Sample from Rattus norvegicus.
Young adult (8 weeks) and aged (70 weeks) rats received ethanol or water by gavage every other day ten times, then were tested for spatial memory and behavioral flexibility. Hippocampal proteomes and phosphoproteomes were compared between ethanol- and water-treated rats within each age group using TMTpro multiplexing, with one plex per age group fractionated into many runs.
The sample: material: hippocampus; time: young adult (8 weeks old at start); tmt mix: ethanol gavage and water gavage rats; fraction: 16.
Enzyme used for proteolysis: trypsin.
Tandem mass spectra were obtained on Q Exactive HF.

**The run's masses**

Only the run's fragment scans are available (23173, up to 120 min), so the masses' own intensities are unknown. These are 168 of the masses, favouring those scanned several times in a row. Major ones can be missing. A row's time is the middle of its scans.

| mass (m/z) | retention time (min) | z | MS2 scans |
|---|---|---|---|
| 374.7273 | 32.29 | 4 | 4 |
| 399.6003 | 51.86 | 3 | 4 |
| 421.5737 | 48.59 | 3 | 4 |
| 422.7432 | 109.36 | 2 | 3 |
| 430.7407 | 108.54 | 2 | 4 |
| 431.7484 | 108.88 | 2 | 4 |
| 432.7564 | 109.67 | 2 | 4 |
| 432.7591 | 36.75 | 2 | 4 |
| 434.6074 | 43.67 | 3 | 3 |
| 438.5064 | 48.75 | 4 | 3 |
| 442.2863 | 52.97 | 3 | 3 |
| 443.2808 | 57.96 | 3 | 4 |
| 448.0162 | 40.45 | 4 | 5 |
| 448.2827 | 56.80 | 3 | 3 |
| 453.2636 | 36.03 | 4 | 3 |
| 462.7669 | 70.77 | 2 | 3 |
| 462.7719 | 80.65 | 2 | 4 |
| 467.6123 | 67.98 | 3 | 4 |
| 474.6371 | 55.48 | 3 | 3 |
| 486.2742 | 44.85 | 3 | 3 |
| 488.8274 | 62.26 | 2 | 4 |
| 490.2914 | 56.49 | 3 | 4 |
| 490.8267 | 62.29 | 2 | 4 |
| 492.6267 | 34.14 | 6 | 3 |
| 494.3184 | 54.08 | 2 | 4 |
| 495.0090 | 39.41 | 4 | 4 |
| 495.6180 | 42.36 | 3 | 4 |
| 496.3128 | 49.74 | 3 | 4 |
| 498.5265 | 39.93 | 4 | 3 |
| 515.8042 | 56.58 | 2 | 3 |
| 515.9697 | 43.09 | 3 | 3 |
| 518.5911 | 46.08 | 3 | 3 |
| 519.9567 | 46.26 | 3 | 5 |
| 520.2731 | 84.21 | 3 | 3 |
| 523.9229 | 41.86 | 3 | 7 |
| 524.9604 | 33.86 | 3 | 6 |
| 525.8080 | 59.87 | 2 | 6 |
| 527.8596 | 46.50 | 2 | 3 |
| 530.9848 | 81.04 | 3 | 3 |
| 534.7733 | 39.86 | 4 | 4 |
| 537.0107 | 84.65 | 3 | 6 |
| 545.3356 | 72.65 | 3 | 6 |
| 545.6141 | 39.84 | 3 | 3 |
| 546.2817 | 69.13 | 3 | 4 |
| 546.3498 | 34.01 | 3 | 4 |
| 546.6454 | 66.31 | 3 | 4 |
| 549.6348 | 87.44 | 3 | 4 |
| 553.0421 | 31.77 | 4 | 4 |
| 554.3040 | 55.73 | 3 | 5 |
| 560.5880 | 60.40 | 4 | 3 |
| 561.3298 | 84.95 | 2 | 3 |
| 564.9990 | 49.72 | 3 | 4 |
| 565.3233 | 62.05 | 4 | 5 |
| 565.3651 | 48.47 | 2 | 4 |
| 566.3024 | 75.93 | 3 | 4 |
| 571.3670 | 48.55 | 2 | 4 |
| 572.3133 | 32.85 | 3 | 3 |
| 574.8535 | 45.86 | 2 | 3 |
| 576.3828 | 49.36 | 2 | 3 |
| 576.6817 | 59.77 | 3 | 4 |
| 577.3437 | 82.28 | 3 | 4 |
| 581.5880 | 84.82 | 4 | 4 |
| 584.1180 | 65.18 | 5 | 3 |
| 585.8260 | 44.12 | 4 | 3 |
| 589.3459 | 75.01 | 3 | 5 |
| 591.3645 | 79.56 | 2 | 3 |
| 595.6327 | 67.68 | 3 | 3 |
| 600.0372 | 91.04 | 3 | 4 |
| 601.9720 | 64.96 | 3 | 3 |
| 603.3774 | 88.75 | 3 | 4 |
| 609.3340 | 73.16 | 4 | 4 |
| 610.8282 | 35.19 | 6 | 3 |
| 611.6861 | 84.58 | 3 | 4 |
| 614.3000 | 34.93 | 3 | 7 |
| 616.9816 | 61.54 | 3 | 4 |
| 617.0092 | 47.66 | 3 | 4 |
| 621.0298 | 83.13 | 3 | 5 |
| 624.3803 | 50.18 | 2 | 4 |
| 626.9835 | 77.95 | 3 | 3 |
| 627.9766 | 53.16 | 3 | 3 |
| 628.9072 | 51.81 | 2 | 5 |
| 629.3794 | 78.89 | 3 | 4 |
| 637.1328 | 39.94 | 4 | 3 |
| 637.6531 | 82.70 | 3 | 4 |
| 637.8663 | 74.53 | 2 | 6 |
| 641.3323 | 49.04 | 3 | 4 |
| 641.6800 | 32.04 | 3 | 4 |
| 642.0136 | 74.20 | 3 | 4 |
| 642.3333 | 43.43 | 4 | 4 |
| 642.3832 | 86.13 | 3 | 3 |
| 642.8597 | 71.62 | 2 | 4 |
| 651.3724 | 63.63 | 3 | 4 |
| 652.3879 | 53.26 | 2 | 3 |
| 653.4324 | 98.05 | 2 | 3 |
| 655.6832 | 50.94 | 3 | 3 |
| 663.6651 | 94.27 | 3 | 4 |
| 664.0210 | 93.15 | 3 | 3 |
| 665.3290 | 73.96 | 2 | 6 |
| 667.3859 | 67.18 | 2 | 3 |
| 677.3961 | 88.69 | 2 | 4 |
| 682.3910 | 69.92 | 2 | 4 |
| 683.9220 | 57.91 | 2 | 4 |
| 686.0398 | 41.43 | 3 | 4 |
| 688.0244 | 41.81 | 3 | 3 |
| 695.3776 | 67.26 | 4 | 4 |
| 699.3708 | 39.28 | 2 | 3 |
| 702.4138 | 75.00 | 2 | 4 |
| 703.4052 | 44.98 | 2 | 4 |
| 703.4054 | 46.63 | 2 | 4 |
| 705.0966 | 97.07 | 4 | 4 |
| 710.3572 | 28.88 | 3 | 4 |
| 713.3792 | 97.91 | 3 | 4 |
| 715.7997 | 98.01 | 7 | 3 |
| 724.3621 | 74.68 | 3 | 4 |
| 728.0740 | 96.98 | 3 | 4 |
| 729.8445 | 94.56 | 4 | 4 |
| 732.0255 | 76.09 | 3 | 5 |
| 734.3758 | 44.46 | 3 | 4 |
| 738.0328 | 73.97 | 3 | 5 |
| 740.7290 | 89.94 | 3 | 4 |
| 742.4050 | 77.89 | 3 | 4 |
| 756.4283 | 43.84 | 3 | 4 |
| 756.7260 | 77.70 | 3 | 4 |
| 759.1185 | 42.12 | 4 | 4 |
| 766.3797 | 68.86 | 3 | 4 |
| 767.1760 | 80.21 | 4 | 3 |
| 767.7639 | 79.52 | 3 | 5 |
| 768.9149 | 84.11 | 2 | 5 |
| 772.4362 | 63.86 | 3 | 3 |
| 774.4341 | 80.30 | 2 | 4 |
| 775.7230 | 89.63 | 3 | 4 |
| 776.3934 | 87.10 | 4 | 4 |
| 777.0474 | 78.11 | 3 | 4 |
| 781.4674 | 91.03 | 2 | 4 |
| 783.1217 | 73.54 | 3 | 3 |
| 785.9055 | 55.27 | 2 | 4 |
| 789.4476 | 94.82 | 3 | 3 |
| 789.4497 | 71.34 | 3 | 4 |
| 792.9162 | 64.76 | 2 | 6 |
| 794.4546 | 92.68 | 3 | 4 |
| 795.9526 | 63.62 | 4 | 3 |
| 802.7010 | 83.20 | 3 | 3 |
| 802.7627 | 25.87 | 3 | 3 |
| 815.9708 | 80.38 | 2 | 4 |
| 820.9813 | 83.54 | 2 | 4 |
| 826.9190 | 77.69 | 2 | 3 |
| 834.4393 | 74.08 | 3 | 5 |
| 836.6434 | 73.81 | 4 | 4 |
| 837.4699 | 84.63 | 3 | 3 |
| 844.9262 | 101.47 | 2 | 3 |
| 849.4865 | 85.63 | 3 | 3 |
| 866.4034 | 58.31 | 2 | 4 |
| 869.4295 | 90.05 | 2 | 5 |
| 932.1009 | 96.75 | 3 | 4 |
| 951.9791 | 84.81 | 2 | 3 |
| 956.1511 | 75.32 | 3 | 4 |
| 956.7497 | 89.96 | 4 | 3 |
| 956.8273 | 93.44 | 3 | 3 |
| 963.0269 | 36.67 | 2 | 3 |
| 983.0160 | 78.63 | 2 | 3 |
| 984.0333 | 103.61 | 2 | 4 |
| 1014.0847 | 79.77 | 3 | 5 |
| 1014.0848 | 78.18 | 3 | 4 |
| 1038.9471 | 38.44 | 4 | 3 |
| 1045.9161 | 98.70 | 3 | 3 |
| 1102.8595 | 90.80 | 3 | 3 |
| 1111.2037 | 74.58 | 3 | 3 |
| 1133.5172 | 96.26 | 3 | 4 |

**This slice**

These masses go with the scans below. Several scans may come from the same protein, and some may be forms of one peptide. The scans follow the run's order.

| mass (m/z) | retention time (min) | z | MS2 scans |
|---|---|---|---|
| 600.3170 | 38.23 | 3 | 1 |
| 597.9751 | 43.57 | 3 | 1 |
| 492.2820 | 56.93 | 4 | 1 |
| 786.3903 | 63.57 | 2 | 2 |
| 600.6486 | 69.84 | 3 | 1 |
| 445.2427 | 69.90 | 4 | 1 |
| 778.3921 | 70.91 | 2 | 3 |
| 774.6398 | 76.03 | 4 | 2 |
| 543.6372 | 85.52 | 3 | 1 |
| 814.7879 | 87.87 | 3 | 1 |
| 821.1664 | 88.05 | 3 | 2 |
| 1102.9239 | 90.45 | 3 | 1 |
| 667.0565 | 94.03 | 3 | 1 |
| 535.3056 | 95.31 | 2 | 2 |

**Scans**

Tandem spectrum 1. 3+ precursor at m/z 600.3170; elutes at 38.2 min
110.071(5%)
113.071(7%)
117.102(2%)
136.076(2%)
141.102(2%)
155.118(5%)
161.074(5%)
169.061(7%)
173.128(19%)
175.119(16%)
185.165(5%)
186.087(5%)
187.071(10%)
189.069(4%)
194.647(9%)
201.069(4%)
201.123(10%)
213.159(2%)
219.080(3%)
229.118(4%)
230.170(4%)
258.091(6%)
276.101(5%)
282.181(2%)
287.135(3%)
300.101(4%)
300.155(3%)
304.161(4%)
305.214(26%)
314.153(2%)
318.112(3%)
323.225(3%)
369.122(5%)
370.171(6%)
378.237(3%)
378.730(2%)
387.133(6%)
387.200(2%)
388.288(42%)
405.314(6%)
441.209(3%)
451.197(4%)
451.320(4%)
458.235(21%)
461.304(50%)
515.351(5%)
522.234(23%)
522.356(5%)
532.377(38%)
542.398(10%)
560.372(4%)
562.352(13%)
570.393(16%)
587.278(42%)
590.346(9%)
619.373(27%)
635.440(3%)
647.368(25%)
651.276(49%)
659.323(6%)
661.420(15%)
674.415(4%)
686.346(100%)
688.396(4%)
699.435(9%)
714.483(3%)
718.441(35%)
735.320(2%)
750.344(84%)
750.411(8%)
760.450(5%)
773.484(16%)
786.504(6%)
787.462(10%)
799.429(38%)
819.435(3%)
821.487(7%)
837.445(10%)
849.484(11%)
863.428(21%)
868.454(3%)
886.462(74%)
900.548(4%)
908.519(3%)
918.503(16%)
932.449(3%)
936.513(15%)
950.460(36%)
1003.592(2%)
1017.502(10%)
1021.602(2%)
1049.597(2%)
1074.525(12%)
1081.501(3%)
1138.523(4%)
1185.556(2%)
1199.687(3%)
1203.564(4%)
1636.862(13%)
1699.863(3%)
Candidate: VK(+304.21)EGMSIVEAM(+15.99)ER (prob. 0.99)
Source protein: Peptidyl-prolyl cis-trans isomerase A (Ppia, P10111)
Peak annotations: 175.119 = y1; 258.091 = internal GMS-H2O; 276.101 = internal GMS; 287.135 = y2-NH3; 300.101 = internal EGM-H2O; 300.155 = internal VEA; 304.161 = y2; 305.214 = cleaved tag; 318.112 = internal EGM; 387.200 = y3-CH4SO; 451.197 = y3; 458.235 = y4-CH4SO; 515.351 = b2-NH3; 522.234 = y4; 532.377 = b2; 587.278 = y5-CH4SO; 619.373 = internal K(+304.21)EG; 651.276 = y5; 661.420 = b3; 686.346 = y6-CH4SO; 718.441 = b4; 750.344 = y6; 750.411 = internal K(+304.21)EGM; 799.429 = y7-CH4SO; 821.487 = a5; 849.484 = b5; 863.428 = y7; 886.462 = y8-CH4SO; 908.519 = a6; 918.503 = b6-H2O; 932.449 = y8-H2O; 936.513 = b6; 950.460 = y8; 1017.502 = y9-CH4SO; 1021.602 = a7; 1049.597 = b7; 1074.525 = y10-CH4SO; 1081.501 = y9; 1138.523 = y10; 1203.564 = y11-CH4SO; 1699.863 = y12

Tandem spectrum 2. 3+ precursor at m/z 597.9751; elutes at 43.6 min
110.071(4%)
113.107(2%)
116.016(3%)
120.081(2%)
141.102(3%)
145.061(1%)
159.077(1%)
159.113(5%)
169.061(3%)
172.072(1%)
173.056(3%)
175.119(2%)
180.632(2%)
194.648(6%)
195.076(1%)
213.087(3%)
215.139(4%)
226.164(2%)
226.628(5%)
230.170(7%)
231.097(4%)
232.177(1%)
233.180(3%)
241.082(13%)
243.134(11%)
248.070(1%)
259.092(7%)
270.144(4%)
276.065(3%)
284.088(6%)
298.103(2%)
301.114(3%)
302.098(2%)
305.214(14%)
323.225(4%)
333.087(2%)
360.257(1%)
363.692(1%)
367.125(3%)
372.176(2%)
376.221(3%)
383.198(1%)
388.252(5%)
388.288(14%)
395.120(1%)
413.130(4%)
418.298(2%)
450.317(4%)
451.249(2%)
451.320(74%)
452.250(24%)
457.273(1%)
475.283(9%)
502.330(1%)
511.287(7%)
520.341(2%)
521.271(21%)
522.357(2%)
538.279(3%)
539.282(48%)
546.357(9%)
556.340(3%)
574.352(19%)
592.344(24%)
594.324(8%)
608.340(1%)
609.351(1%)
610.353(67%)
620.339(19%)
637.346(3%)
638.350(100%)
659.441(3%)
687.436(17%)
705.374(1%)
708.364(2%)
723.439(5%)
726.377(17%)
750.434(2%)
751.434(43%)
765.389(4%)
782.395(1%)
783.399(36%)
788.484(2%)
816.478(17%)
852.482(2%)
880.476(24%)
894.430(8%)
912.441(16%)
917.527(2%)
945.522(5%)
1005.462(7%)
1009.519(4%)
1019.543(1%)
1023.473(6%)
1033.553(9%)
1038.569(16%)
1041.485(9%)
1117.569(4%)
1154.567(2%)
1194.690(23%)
Candidate: (+304.21)-M(+15.99)SVIEEGDC(+57.02)K(+304.21) (prob. 0.99)
Source protein: Glycogen phosphorylase, brain form (Pygb, P53534)
Peak annotations: 145.061 = internal GD-CO; 173.056 = internal GD; 215.139 = internal IE-CO; 226.164 = y1 2+; 231.097 = internal EE-CO; 241.082 = internal EE-H2O; 243.134 = internal IE; 248.070 = internal DC(+57.02)-CO; 259.092 = internal EE; 276.065 = internal DC(+57.02); 284.088 = internal EGD-H2O; 302.098 = internal EGD; 305.214 = cleaved tag; 333.087 = internal GDC(+57.02); 363.692 = y3 2+; 372.176 = internal IEE; 383.198 = y4-H2O 2+; 451.320 = y1; 452.250 = b1; 475.283 = b2-CH4SO; 511.287 = a2; 521.271 = b2-H2O; 539.282 = b2; 574.352 = b3-CH4SO; 594.324 = y2-NH3; 610.353 = a3; 620.339 = b3-H2O; 638.350 = b3; 687.436 = b4-CH4SO; 708.364 = y3-H2O; 723.439 = a4; 726.377 = y3; 751.434 = b4; 765.389 = y4-H2O; 783.399 = y4; 816.478 = b5-CH4SO; 852.482 = a5; 880.476 = b5; 894.430 = y5-H2O; 912.441 = y5; 945.522 = b6-CH4SO; 1009.519 = b6; 1023.473 = y6-H2O; 1041.485 = y6; 1117.569 = b8-CH4SO; 1154.567 = y7

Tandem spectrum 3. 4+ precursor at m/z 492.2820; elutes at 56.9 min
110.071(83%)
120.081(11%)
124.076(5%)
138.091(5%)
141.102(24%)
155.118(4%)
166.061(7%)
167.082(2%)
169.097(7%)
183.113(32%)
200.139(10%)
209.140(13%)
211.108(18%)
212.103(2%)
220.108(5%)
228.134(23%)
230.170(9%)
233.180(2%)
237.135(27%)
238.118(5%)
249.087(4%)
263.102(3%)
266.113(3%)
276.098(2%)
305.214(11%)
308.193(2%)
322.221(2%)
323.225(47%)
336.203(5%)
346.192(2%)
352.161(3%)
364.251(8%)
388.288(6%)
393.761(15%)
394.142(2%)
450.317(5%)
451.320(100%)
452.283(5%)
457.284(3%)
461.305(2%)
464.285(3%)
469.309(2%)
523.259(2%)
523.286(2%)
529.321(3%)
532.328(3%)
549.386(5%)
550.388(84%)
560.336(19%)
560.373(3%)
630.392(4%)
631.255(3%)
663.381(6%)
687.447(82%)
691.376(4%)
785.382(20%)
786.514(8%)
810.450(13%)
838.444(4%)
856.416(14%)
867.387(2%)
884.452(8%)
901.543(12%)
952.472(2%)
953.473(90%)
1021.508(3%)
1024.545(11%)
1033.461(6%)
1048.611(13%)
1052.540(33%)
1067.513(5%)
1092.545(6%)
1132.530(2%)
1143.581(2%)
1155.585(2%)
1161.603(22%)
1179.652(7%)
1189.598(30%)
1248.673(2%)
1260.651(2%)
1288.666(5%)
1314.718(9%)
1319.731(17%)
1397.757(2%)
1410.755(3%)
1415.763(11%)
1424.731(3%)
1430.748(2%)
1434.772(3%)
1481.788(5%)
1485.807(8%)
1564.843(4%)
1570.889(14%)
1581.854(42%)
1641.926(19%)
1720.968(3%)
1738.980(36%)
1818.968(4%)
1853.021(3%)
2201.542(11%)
Candidate: (+304.21)-INPASMFDVHVK(+304.21) (prob. 0.99)
Source protein: a variant or close relative of Glycogen phosphorylase, brain form (Pygb, P53534)
Peak annotations: 110.071 = immonium H; 120.081 = immonium F; 305.214 = cleaved tag; 336.203 = internal VHV; 352.161 = internal DVH; 393.761 = y4 2+; 394.142 = internal MFD; 451.320 = y1; 550.388 = y2; 687.447 = y3; 786.514 = y4; 901.543 = y5; 1048.611 = y6; 1179.652 = y7; 1248.673 = y8-H2O; 1434.772 = y10

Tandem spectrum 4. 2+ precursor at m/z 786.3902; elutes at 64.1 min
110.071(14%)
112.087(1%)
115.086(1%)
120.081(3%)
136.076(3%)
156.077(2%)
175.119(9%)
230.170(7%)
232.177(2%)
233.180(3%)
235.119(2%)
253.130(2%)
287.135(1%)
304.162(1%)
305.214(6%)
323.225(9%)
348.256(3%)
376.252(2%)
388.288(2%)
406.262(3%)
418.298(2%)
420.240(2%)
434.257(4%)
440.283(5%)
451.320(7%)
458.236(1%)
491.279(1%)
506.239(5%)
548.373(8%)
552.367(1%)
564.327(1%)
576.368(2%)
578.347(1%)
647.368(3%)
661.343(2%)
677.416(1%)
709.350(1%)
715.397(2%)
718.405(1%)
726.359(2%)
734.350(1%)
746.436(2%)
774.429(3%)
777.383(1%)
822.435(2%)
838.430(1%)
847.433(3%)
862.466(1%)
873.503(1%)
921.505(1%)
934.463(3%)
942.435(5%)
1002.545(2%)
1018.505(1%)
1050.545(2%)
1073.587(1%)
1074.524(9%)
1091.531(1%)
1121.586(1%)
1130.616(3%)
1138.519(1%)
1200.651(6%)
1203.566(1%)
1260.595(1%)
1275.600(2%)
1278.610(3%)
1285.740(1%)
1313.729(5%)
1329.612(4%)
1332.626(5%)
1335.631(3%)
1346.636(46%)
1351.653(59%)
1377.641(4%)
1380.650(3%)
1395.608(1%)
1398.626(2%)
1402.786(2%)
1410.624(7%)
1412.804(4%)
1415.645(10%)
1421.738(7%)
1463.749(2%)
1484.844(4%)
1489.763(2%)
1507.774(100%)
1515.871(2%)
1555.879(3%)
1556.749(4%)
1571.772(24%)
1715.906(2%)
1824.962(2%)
Compared with scan 1, the neutral mass is about 227.16 Da lighter. The peaks in common include that scan's y1, y2 and y10. Moved by the same mass: that scan's b3 to 434.257 (b1 here), b4 to 491.279 (b2 here).
Candidate: (+304.21)-EGM(+15.99)SIVEAMER (prob. 0.85) / (+304.21)-EGMSIVEAM(+15.99)ER (prob. 0.05)
Source protein: Peptidyl-prolyl cis-trans isomerase A (Ppia, P10111)
Peak annotations (top candidate): 112.087 = immonium R-NH3; 175.119 = y1; 287.135 = y2-NH3; 304.162 = y2; 305.214 = cleaved tag; 406.262 = a1; 434.257 = b1; 491.279 = b2; 506.239 = y4; 661.343 = b4-CH4SO; 734.350 = y6; 774.429 = b5-CH4SO; 777.383 = p-H2O 2+; 838.430 = b5; 847.433 = y7; 873.503 = b6-CH4SO; 934.463 = y8; 1002.545 = b7-CH4SO; 1074.524 = y10-CH4SO; 1138.519 = y10; 1571.772 = p

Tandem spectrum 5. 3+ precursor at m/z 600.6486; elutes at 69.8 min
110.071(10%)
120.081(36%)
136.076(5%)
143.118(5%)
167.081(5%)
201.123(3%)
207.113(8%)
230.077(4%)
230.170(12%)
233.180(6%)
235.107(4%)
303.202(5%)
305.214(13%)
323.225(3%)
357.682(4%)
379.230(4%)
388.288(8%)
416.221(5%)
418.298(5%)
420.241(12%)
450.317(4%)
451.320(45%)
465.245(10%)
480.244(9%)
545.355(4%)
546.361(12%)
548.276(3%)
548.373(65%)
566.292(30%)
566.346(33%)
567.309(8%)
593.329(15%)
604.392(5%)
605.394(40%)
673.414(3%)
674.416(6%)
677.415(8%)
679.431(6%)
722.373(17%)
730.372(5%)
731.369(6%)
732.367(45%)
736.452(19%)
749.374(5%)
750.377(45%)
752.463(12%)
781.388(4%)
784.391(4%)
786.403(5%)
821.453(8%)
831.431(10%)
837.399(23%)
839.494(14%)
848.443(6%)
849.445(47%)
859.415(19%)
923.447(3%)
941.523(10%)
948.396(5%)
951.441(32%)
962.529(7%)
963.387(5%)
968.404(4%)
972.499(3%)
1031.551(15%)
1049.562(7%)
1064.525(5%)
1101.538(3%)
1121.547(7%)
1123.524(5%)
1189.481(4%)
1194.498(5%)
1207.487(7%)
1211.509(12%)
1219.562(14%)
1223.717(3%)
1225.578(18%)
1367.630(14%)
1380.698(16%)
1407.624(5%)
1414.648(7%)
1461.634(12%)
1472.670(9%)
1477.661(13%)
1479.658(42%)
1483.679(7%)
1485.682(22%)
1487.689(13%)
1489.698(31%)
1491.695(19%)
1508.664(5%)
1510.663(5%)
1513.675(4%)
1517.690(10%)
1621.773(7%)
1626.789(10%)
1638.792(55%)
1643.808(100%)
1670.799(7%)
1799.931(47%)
Candidate: (+304.21)-DFYELEPEK(+304.21) and a sodium ion in place of a proton (+21.982 Da), position not fixed by the fragments (prob. 0.40) / other (prob. 0.60)
Source protein: Glycogen phosphorylase, brain form (Pygb, P53534), if the peptide is right
Peak annotations: 120.081 = immonium F; 136.076 = immonium Y; 305.214 = cleaved tag; 420.241 = b1; 451.320 = y1; 567.309 = b2; 730.372 = b3; 859.415 = b4; 941.523 = y5; 972.499 = b5; 1101.538 = b6; 1380.698 = y8; 1799.931 = p

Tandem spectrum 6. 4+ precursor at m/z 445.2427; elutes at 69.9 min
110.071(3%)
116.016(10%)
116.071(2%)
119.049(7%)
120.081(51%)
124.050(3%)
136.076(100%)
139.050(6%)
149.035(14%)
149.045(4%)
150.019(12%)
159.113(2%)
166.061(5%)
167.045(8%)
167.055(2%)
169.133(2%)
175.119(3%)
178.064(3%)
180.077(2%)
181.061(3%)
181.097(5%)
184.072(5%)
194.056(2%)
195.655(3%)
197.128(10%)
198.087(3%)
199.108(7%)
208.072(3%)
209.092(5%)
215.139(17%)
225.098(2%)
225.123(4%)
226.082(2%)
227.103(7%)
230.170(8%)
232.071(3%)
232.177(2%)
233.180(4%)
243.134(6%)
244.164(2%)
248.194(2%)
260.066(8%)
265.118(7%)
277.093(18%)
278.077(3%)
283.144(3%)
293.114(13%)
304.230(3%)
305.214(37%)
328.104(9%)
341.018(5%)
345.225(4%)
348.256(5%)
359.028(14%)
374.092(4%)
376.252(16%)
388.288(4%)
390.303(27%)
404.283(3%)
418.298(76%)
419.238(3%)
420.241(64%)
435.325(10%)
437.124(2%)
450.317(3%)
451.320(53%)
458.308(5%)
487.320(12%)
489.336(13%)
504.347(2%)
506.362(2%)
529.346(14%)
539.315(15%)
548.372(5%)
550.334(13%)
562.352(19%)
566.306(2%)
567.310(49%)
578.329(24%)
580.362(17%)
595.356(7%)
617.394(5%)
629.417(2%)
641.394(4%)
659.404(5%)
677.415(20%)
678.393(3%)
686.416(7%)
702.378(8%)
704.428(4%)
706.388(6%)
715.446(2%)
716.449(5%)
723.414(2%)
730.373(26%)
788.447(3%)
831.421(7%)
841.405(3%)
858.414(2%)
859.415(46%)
Candidate: (+304.21)-DFYELEPEK(+304.21) (prob. 0.99)
Source protein: Glycogen phosphorylase, brain form (Pygb, P53534)
Peak annotations: 120.081 = immonium F; 136.076 = immonium Y; 199.108 = internal EP-CO; 209.092 = internal EP-H2O; 215.139 = internal EL-CO; 225.123 = internal EL-H2O; 227.103 = internal EP; 243.134 = internal EL; 265.118 = internal YE-CO; 293.114 = internal YE; 305.214 = cleaved tag; 420.241 = b1; 451.320 = y1; 539.315 = a2; 562.352 = y2-H2O; 567.310 = b2; 580.362 = y2; 659.404 = y3-H2O; 677.415 = y3; 702.378 = a3; 730.373 = b3; 788.447 = y4-H2O; 831.421 = a4; 841.405 = b4-H2O; 859.415 = b4

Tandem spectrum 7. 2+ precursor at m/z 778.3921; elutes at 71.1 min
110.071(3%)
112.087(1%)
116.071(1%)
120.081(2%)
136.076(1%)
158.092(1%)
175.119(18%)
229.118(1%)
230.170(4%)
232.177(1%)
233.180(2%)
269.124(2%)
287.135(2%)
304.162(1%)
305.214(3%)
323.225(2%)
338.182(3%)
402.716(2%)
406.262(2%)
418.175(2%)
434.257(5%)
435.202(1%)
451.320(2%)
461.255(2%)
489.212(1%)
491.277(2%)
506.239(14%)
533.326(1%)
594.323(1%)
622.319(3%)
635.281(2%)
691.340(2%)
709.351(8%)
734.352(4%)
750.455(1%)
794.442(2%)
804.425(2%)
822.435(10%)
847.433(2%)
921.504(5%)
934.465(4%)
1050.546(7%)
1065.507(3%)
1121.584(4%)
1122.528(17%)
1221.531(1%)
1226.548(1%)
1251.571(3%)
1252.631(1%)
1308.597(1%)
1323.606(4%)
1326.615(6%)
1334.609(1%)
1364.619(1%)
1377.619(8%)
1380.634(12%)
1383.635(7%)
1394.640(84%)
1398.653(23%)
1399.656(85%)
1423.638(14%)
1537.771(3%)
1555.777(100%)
Compared with scan 4, the neutral mass is about 16.00 Da lighter. Recurring here: scan 4's b1, b2, y1, y2, y4, y6, y7 and y8. Moved by the same mass: that scan's b5 to 822.435, y10 to 1122.528.
Candidate: (+304.21)-EGMSIVEAMER (prob. 0.99)
Source protein: Peptidyl-prolyl cis-trans isomerase A (Ppia, P10111)
Peak annotations: 112.087 = immonium R-NH3; 158.092 = y1-NH3; 175.119 = y1; 287.135 = y2-NH3; 304.162 = y2; 305.214 = cleaved tag; 406.262 = a1; 418.175 = y3-NH3; 434.257 = b1; 435.202 = y3; 489.212 = y4-NH3; 491.277 = b2; 506.239 = y4; 594.323 = a3; 622.319 = b3; 635.281 = y5; 691.340 = b4-H2O; 709.351 = b4; 734.352 = y6; 794.442 = a5; 804.425 = b5-H2O; 822.435 = b5; 847.433 = y7; 921.504 = b6; 934.465 = y8; 1050.546 = b7; 1065.507 = y9; 1121.584 = b8; 1122.528 = y10; 1252.631 = b9; 1555.777 = p

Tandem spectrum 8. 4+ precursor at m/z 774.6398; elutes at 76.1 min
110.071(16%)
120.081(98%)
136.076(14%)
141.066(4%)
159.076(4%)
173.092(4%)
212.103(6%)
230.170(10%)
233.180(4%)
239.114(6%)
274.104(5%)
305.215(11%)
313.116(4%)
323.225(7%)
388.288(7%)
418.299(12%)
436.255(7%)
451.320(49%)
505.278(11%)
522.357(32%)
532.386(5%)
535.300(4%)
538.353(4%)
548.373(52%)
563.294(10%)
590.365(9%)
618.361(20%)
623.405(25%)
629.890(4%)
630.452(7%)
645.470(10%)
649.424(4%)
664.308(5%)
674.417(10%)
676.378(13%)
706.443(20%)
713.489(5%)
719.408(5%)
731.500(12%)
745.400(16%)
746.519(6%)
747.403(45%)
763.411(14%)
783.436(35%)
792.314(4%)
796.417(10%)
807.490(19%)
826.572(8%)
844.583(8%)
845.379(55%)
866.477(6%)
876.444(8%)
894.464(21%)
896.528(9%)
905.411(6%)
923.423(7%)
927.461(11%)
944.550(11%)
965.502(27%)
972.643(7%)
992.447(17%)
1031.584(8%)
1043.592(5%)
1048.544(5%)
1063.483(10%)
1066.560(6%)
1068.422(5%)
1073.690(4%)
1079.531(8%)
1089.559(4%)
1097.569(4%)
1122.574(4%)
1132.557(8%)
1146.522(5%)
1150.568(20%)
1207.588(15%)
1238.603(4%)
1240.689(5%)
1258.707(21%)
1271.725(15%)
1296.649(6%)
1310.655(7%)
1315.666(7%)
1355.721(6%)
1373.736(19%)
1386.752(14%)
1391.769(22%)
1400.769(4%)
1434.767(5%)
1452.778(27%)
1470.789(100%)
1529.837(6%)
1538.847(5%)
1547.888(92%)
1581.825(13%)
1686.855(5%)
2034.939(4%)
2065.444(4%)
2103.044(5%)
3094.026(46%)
Candidate: HTGPGILSMANAGPNTNGSQFFIC(+57.02)TAK(+304.21) (prob. 0.99)
Source protein: Peptidyl-prolyl cis-trans isomerase A (Ppia, P10111)
Peak annotations: 110.071 = immonium H; 120.081 = immonium F; 212.103 = internal GPG; 239.114 = b2; 305.215 = cleaved tag; 451.320 = y1; 522.357 = y2; 535.300 = a6; 563.294 = b6; 623.405 = y3; 676.378 = b7; 745.400 = b8-H2O; 763.411 = b8; 783.436 = y4; 876.444 = b9-H2O; 896.528 = y5; 1043.592 = y6; 1079.531 = b11; 1122.574 = a12; 1132.557 = b12-H2O; 1150.568 = b12; 1207.588 = b13; 2034.939 = b21-H2O

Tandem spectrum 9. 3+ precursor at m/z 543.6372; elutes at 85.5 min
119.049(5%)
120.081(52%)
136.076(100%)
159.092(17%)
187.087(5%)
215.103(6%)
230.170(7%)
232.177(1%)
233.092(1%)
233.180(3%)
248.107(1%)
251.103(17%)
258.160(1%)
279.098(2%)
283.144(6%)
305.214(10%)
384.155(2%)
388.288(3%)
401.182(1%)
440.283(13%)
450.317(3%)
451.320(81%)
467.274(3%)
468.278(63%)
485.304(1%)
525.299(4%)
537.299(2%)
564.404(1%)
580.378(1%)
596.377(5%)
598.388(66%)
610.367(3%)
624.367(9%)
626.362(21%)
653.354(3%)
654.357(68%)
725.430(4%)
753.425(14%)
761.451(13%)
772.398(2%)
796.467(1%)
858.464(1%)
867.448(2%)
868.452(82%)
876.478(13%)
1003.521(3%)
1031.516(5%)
Candidate: (+304.21)-YWVDYFK(+304.21) (prob. 0.99)
Source protein: Neutral cholesterol ester hydrolase 1 (Nceh1, B2GV54)
Peak annotations: 120.081 = immonium F; 136.076 = immonium Y; 159.092 = immonium W; 215.103 = internal VD; 251.103 = internal DY-CO; 279.098 = internal DY; 305.214 = cleaved tag; 401.182 = internal WVD; 440.283 = a1; 451.320 = y1; 468.278 = b1; 580.378 = y2-H2O; 598.388 = y2; 626.362 = a2; 654.357 = b2; 725.430 = a3; 753.425 = b3; 761.451 = y3; 858.464 = y4-H2O; 868.452 = b4; 876.478 = y4; 1003.521 = a5; 1031.516 = b5

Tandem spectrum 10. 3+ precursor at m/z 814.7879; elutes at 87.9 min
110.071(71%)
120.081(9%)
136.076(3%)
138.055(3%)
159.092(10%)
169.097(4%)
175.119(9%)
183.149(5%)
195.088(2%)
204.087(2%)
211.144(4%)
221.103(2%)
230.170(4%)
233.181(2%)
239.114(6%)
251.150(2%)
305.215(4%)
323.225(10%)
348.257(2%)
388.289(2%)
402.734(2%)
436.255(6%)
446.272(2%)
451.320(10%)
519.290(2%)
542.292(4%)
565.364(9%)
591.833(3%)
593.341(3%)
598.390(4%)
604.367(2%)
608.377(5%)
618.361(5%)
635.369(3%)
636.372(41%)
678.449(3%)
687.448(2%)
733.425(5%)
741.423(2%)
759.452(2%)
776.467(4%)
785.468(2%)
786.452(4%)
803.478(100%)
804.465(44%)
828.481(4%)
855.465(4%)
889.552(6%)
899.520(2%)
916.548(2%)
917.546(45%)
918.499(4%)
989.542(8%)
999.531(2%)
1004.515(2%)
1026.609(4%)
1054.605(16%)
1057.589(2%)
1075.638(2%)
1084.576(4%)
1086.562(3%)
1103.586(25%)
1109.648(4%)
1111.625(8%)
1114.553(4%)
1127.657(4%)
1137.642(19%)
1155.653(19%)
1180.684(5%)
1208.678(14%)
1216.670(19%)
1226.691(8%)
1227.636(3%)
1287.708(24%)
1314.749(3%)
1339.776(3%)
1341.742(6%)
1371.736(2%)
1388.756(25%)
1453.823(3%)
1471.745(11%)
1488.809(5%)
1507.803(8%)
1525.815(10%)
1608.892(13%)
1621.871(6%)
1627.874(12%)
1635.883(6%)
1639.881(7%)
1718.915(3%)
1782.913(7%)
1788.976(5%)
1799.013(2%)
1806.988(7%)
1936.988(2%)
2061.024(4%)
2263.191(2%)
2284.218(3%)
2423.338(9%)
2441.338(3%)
Candidate: (+304.21)-MTVPALHTAINADPLFGTLR (prob. 0.99)
Source protein: FERM and PDZ domain-containing protein 4 (Frmpd4, A0A8I6ALA6)
Peak annotations: 110.071 = immonium H; 120.081 = immonium F; 169.097 = internal PA; 175.119 = y1; 183.149 = internal PL-CO; 211.144 = internal PL; 221.103 = internal HT-H2O; 239.114 = internal HT; 251.150 = internal LH; 305.215 = cleaved tag; 436.255 = b1; 446.272 = y4; 519.290 = b2-H2O; 593.341 = y5; 608.377 = a3; 618.361 = b3-H2O; 636.372 = b3; 733.425 = b4; 776.467 = a5; 785.468 = y7-H2O; 786.452 = b5-H2O; 803.478 = y7; 804.465 = b5; 855.465 = y16 2+; 889.552 = a6; 917.546 = b6; 918.499 = y8; 989.542 = y9; 1026.609 = a7; 1054.605 = b7; 1086.562 = y10-NH3; 1103.586 = y10; 1127.657 = a8; 1137.642 = b8-H2O; 1155.653 = b8; 1208.678 = b9-H2O; 1216.670 = y11; 1226.691 = b9; 1287.708 = y12; 1339.776 = b10; 1371.736 = y13-NH3; 1388.756 = y13; 1453.823 = b11; 1525.815 = y14; 1621.871 = b13-H2O; 1639.881 = b13; 1718.915 = b14-H2O; 1788.976 = y17-H2O; 1806.988 = y17

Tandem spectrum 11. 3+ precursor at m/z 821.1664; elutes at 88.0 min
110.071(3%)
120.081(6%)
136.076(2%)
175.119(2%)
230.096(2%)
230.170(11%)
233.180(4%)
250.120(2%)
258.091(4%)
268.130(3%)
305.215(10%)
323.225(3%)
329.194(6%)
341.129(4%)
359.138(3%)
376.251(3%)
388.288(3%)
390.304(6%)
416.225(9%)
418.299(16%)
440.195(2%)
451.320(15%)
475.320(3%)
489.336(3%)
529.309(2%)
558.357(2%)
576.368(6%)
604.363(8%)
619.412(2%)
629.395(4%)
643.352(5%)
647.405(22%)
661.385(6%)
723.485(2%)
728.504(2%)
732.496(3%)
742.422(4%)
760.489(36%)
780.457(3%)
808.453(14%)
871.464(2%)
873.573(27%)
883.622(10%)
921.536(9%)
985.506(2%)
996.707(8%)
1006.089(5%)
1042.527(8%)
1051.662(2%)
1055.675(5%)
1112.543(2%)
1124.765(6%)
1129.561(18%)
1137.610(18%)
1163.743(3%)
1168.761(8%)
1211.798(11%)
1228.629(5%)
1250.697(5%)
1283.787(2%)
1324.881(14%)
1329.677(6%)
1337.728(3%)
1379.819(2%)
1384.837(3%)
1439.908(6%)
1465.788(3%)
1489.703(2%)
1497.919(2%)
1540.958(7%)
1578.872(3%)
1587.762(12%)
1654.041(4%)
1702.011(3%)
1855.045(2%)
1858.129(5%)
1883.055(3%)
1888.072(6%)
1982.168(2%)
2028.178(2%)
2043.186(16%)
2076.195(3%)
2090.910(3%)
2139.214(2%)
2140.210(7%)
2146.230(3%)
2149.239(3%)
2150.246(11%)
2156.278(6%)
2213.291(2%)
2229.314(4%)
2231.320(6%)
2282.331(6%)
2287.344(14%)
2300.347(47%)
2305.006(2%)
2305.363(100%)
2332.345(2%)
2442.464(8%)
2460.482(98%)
Candidate: (+304.21)-IGEGFLTDLSQLK(+304.21)K(+304.21) (prob. 0.99)
Source protein: Glycogen phosphorylase, brain form (Pygb, P53534)
Peak annotations: 120.081 = immonium F; 305.215 = cleaved tag; 390.304 = a1; 418.299 = b1; 451.320 = y1; 475.320 = b2; 576.368 = a3; 604.363 = b3; 661.385 = b4; 780.457 = a5; 808.453 = b5; 883.622 = y2; 921.536 = b6; 996.707 = y3; 1006.089 = b13 2+; 1124.765 = y4; 1137.610 = b8; 1211.798 = y5; 1250.697 = b9; 1324.881 = y6; 1337.728 = b10; 1439.908 = y7; 1465.788 = b11; 1540.958 = y8; 1578.872 = b12; 1654.041 = y9; 1858.129 = y11

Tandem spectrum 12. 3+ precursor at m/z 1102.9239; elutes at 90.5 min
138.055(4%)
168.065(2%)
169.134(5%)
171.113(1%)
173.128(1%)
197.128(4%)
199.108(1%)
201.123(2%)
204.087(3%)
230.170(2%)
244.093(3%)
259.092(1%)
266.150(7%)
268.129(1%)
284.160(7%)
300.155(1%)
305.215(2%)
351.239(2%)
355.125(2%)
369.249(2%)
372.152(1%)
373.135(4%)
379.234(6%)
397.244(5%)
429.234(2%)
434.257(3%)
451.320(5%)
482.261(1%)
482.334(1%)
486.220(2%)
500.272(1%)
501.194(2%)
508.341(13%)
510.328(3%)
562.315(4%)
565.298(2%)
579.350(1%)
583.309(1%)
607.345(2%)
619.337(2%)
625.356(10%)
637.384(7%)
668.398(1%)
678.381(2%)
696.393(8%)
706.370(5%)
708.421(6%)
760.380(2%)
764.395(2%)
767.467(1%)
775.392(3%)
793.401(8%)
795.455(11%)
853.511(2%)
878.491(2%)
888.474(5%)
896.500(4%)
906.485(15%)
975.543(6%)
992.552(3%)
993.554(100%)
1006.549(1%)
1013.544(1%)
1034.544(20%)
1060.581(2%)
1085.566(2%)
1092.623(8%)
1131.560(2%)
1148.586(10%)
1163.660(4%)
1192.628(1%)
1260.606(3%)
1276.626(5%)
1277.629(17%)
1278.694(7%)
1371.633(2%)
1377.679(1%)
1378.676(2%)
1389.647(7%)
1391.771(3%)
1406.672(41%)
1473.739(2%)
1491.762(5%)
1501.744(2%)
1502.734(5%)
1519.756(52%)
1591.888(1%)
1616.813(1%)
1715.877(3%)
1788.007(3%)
Candidate: (+304.21)-EQGSSLQNEEIPVSLIDAVPTSAEGK(+304.21) (prob. 0.99)
Source protein: FERM and PDZ domain-containing protein 4 (Frmpd4, A0A8I6ALA6)
Peak annotations: 169.134 = internal PV-CO; 171.113 = internal AV; 173.128 = internal SL-CO; 197.128 = internal PV; 199.108 = internal PT; 201.123 = internal SL; 244.093 = internal NE; 259.092 = internal EE; 266.150 = internal PVS-H2O; 284.160 = internal PVS; 300.155 = internal IDA; 305.215 = cleaved tag; 355.125 = internal NEE-H2O; 372.152 = internal QNE; 373.135 = internal NEE; 397.244 = internal IPVS; 429.234 = internal SLID; 434.257 = b1; 451.320 = y1; 486.220 = internal NEEI; 501.194 = internal QNEE; 508.341 = y2; 510.328 = internal PVSLI; 562.315 = b2; 619.337 = b3; 625.356 = internal PVSLID; 637.384 = y3; 696.393 = y11 2+; 706.370 = b4; 708.421 = y4; 775.392 = b5-H2O; 793.401 = b5; 795.455 = y5; 878.491 = y6-H2O; 888.474 = b6-H2O; 896.500 = y6; 906.485 = b6; 975.543 = y7-H2O; 993.554 = y7; 1006.549 = a7; 1034.544 = b7; 1092.623 = y8; 1131.560 = b8-NH3; 1148.586 = b8; 1163.660 = y9; 1192.628 = y20-NH3 2+; 1260.606 = b9-NH3; 1277.629 = b9; 1278.694 = y10; 1378.676 = a10; 1389.647 = b10-NH3; 1391.771 = y11; 1406.672 = b10; 1491.762 = a11; 1501.744 = b11-H2O; 1502.734 = b11-NH3; 1519.756 = b11; 1591.888 = y13; 1616.813 = b12; 1715.877 = b13; 1788.007 = y15

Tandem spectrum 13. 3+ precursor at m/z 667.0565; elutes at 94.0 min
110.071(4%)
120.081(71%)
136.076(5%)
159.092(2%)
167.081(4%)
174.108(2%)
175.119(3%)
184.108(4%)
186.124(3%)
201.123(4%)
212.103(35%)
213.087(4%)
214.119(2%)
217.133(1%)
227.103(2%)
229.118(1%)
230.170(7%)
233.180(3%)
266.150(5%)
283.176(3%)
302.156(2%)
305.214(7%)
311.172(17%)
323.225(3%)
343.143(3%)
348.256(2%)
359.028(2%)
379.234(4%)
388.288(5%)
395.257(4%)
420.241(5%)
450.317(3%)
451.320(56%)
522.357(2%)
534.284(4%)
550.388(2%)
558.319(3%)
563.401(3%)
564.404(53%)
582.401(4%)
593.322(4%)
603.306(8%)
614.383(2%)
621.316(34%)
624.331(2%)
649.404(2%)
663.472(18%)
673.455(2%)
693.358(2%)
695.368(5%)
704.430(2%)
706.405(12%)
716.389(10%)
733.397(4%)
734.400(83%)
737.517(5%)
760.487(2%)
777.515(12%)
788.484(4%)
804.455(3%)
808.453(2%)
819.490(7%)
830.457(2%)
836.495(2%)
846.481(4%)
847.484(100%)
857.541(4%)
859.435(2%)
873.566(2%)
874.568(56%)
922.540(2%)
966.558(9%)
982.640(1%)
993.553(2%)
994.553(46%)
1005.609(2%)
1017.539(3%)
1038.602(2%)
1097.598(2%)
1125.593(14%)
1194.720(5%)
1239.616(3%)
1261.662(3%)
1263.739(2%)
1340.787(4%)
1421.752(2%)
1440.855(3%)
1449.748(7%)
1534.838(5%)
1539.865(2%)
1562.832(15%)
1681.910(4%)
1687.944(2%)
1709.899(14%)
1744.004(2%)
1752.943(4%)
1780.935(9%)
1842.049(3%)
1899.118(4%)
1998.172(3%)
Candidate: (+304.21)-DNSLLFMPNVLK(+304.21) (prob. 0.99)
Source protein: FERM and PDZ domain-containing protein 4 (Frmpd4, A0A8I6ALA6)
Peak annotations: 120.081 = immonium F; 184.108 = internal PN-CO; 186.124 = internal NV-CO; 201.123 = internal SL; 212.103 = internal PN; 214.119 = internal NV; 305.214 = cleaved tag; 311.172 = internal PNV; 343.143 = internal MPN; 420.241 = b1; 451.320 = y1; 534.284 = b2; 564.404 = y2; 593.322 = a3; 603.306 = b3-H2O; 621.316 = b3; 663.472 = y3; 706.405 = a4; 716.389 = b4-H2O; 734.400 = b4; 760.487 = y4-NH3; 777.515 = y4; 819.490 = a5; 830.457 = b5-NH3; 847.484 = b5; 857.541 = y5-NH3; 874.568 = y5; 966.558 = a6; 994.553 = b6; 1005.609 = y6; 1097.598 = a7; 1125.593 = b7

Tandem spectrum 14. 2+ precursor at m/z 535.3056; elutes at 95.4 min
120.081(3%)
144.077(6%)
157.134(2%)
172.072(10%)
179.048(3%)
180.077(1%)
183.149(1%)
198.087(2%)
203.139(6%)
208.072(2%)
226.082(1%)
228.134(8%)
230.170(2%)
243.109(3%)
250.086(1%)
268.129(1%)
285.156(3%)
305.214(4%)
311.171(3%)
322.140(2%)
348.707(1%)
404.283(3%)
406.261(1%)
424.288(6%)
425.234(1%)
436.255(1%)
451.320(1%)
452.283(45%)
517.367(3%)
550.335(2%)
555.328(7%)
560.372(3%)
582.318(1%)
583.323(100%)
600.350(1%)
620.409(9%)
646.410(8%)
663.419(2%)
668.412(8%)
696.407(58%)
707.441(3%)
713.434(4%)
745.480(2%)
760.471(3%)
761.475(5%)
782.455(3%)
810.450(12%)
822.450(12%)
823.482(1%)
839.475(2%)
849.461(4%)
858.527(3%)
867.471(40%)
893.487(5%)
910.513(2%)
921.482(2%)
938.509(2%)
Candidate: (+304.21)-FMLNGAL (prob. 0.98)
Source protein: Glycogen phosphorylase, brain form (Pygb, P53534) (or a close relative)
Peak annotations: 120.081 = immonium F; 144.077 = internal NG-CO; 172.072 = internal NG; 203.139 = y2; 228.134 = internal LN; 243.109 = internal NGA; 285.156 = internal LNG; 305.214 = cleaved tag; 424.288 = a1; 452.283 = b1; 555.328 = a2; 583.323 = b2; 668.412 = a3; 696.407 = b3; 782.455 = a4; 810.450 = b4; 839.475 = a5; 849.461 = b5-H2O; 867.471 = b5; 910.513 = a6; 921.482 = b6-NH3; 938.509 = b6

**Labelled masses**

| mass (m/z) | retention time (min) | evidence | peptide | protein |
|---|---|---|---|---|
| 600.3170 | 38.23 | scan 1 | VK(+304.21)EGMSIVEAM(+15.99)ER | Ppia |
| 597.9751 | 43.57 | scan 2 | (+304.21)-M(+15.99)SVIEEGDC(+57.02)K(+304.21) | Pygb |
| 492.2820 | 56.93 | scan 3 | (+304.21)-INPASMFDVHVK(+304.21) | a variant or close relative of Pygb |
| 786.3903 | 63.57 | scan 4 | (+304.21)-EGM(+15.99)SIVEAMER (site uncertain) | Ppia |
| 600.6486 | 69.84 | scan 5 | (+304.21)-DFYELEPEK(+304.21) + a sodium ion in place of a proton (+21.982 Da) (site open) (only a guess) | Pygb, if the peptide is right |
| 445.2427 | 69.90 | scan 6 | (+304.21)-DFYELEPEK(+304.21) | Pygb |
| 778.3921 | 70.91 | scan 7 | (+304.21)-EGMSIVEAMER | Ppia |
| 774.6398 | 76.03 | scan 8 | HTGPGILSMANAGPNTNGSQFFIC(+57.02)TAK(+304.21) | Ppia |
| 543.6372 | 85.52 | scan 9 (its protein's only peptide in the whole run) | (+304.21)-YWVDYFK(+304.21) | Nceh1 (rests on one peptide) |
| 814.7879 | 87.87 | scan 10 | (+304.21)-MTVPALHTAINADPLFGTLR | Frmpd4 |
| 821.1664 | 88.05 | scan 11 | (+304.21)-IGEGFLTDLSQLK(+304.21)K(+304.21) | Pygb |
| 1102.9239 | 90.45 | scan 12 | (+304.21)-EQGSSLQNEEIPVSLIDAVPTSAEGK(+304.21) | Frmpd4 |
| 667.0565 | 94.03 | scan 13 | (+304.21)-DNSLLFMPNVLK(+304.21) | Frmpd4 |
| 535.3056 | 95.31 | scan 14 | (+304.21)-FMLNGAL | Pygb (or a close relative) |

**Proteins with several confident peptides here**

- Scans 1, 4, 7 and 8: 3 peptides of Peptidyl-prolyl cis-trans isomerase A (Ppia, P10111). These scans cover residues 92-118 and 132-144 of its 164 residues.
- Scans 2, 3, 6, 11 and 14: 5 peptides of Glycogen phosphorylase, brain form (Pygb, P53534) or of its close relatives. Scan 5 may belong here too.
- Scans 10, 12 and 13: 3 peptides of FERM and PDZ domain-containing protein 4 (Frmpd4, A0A8I6ALA6). These scans cover residues 196-207, 835-860 and 1287-1306 of its 1759 residues.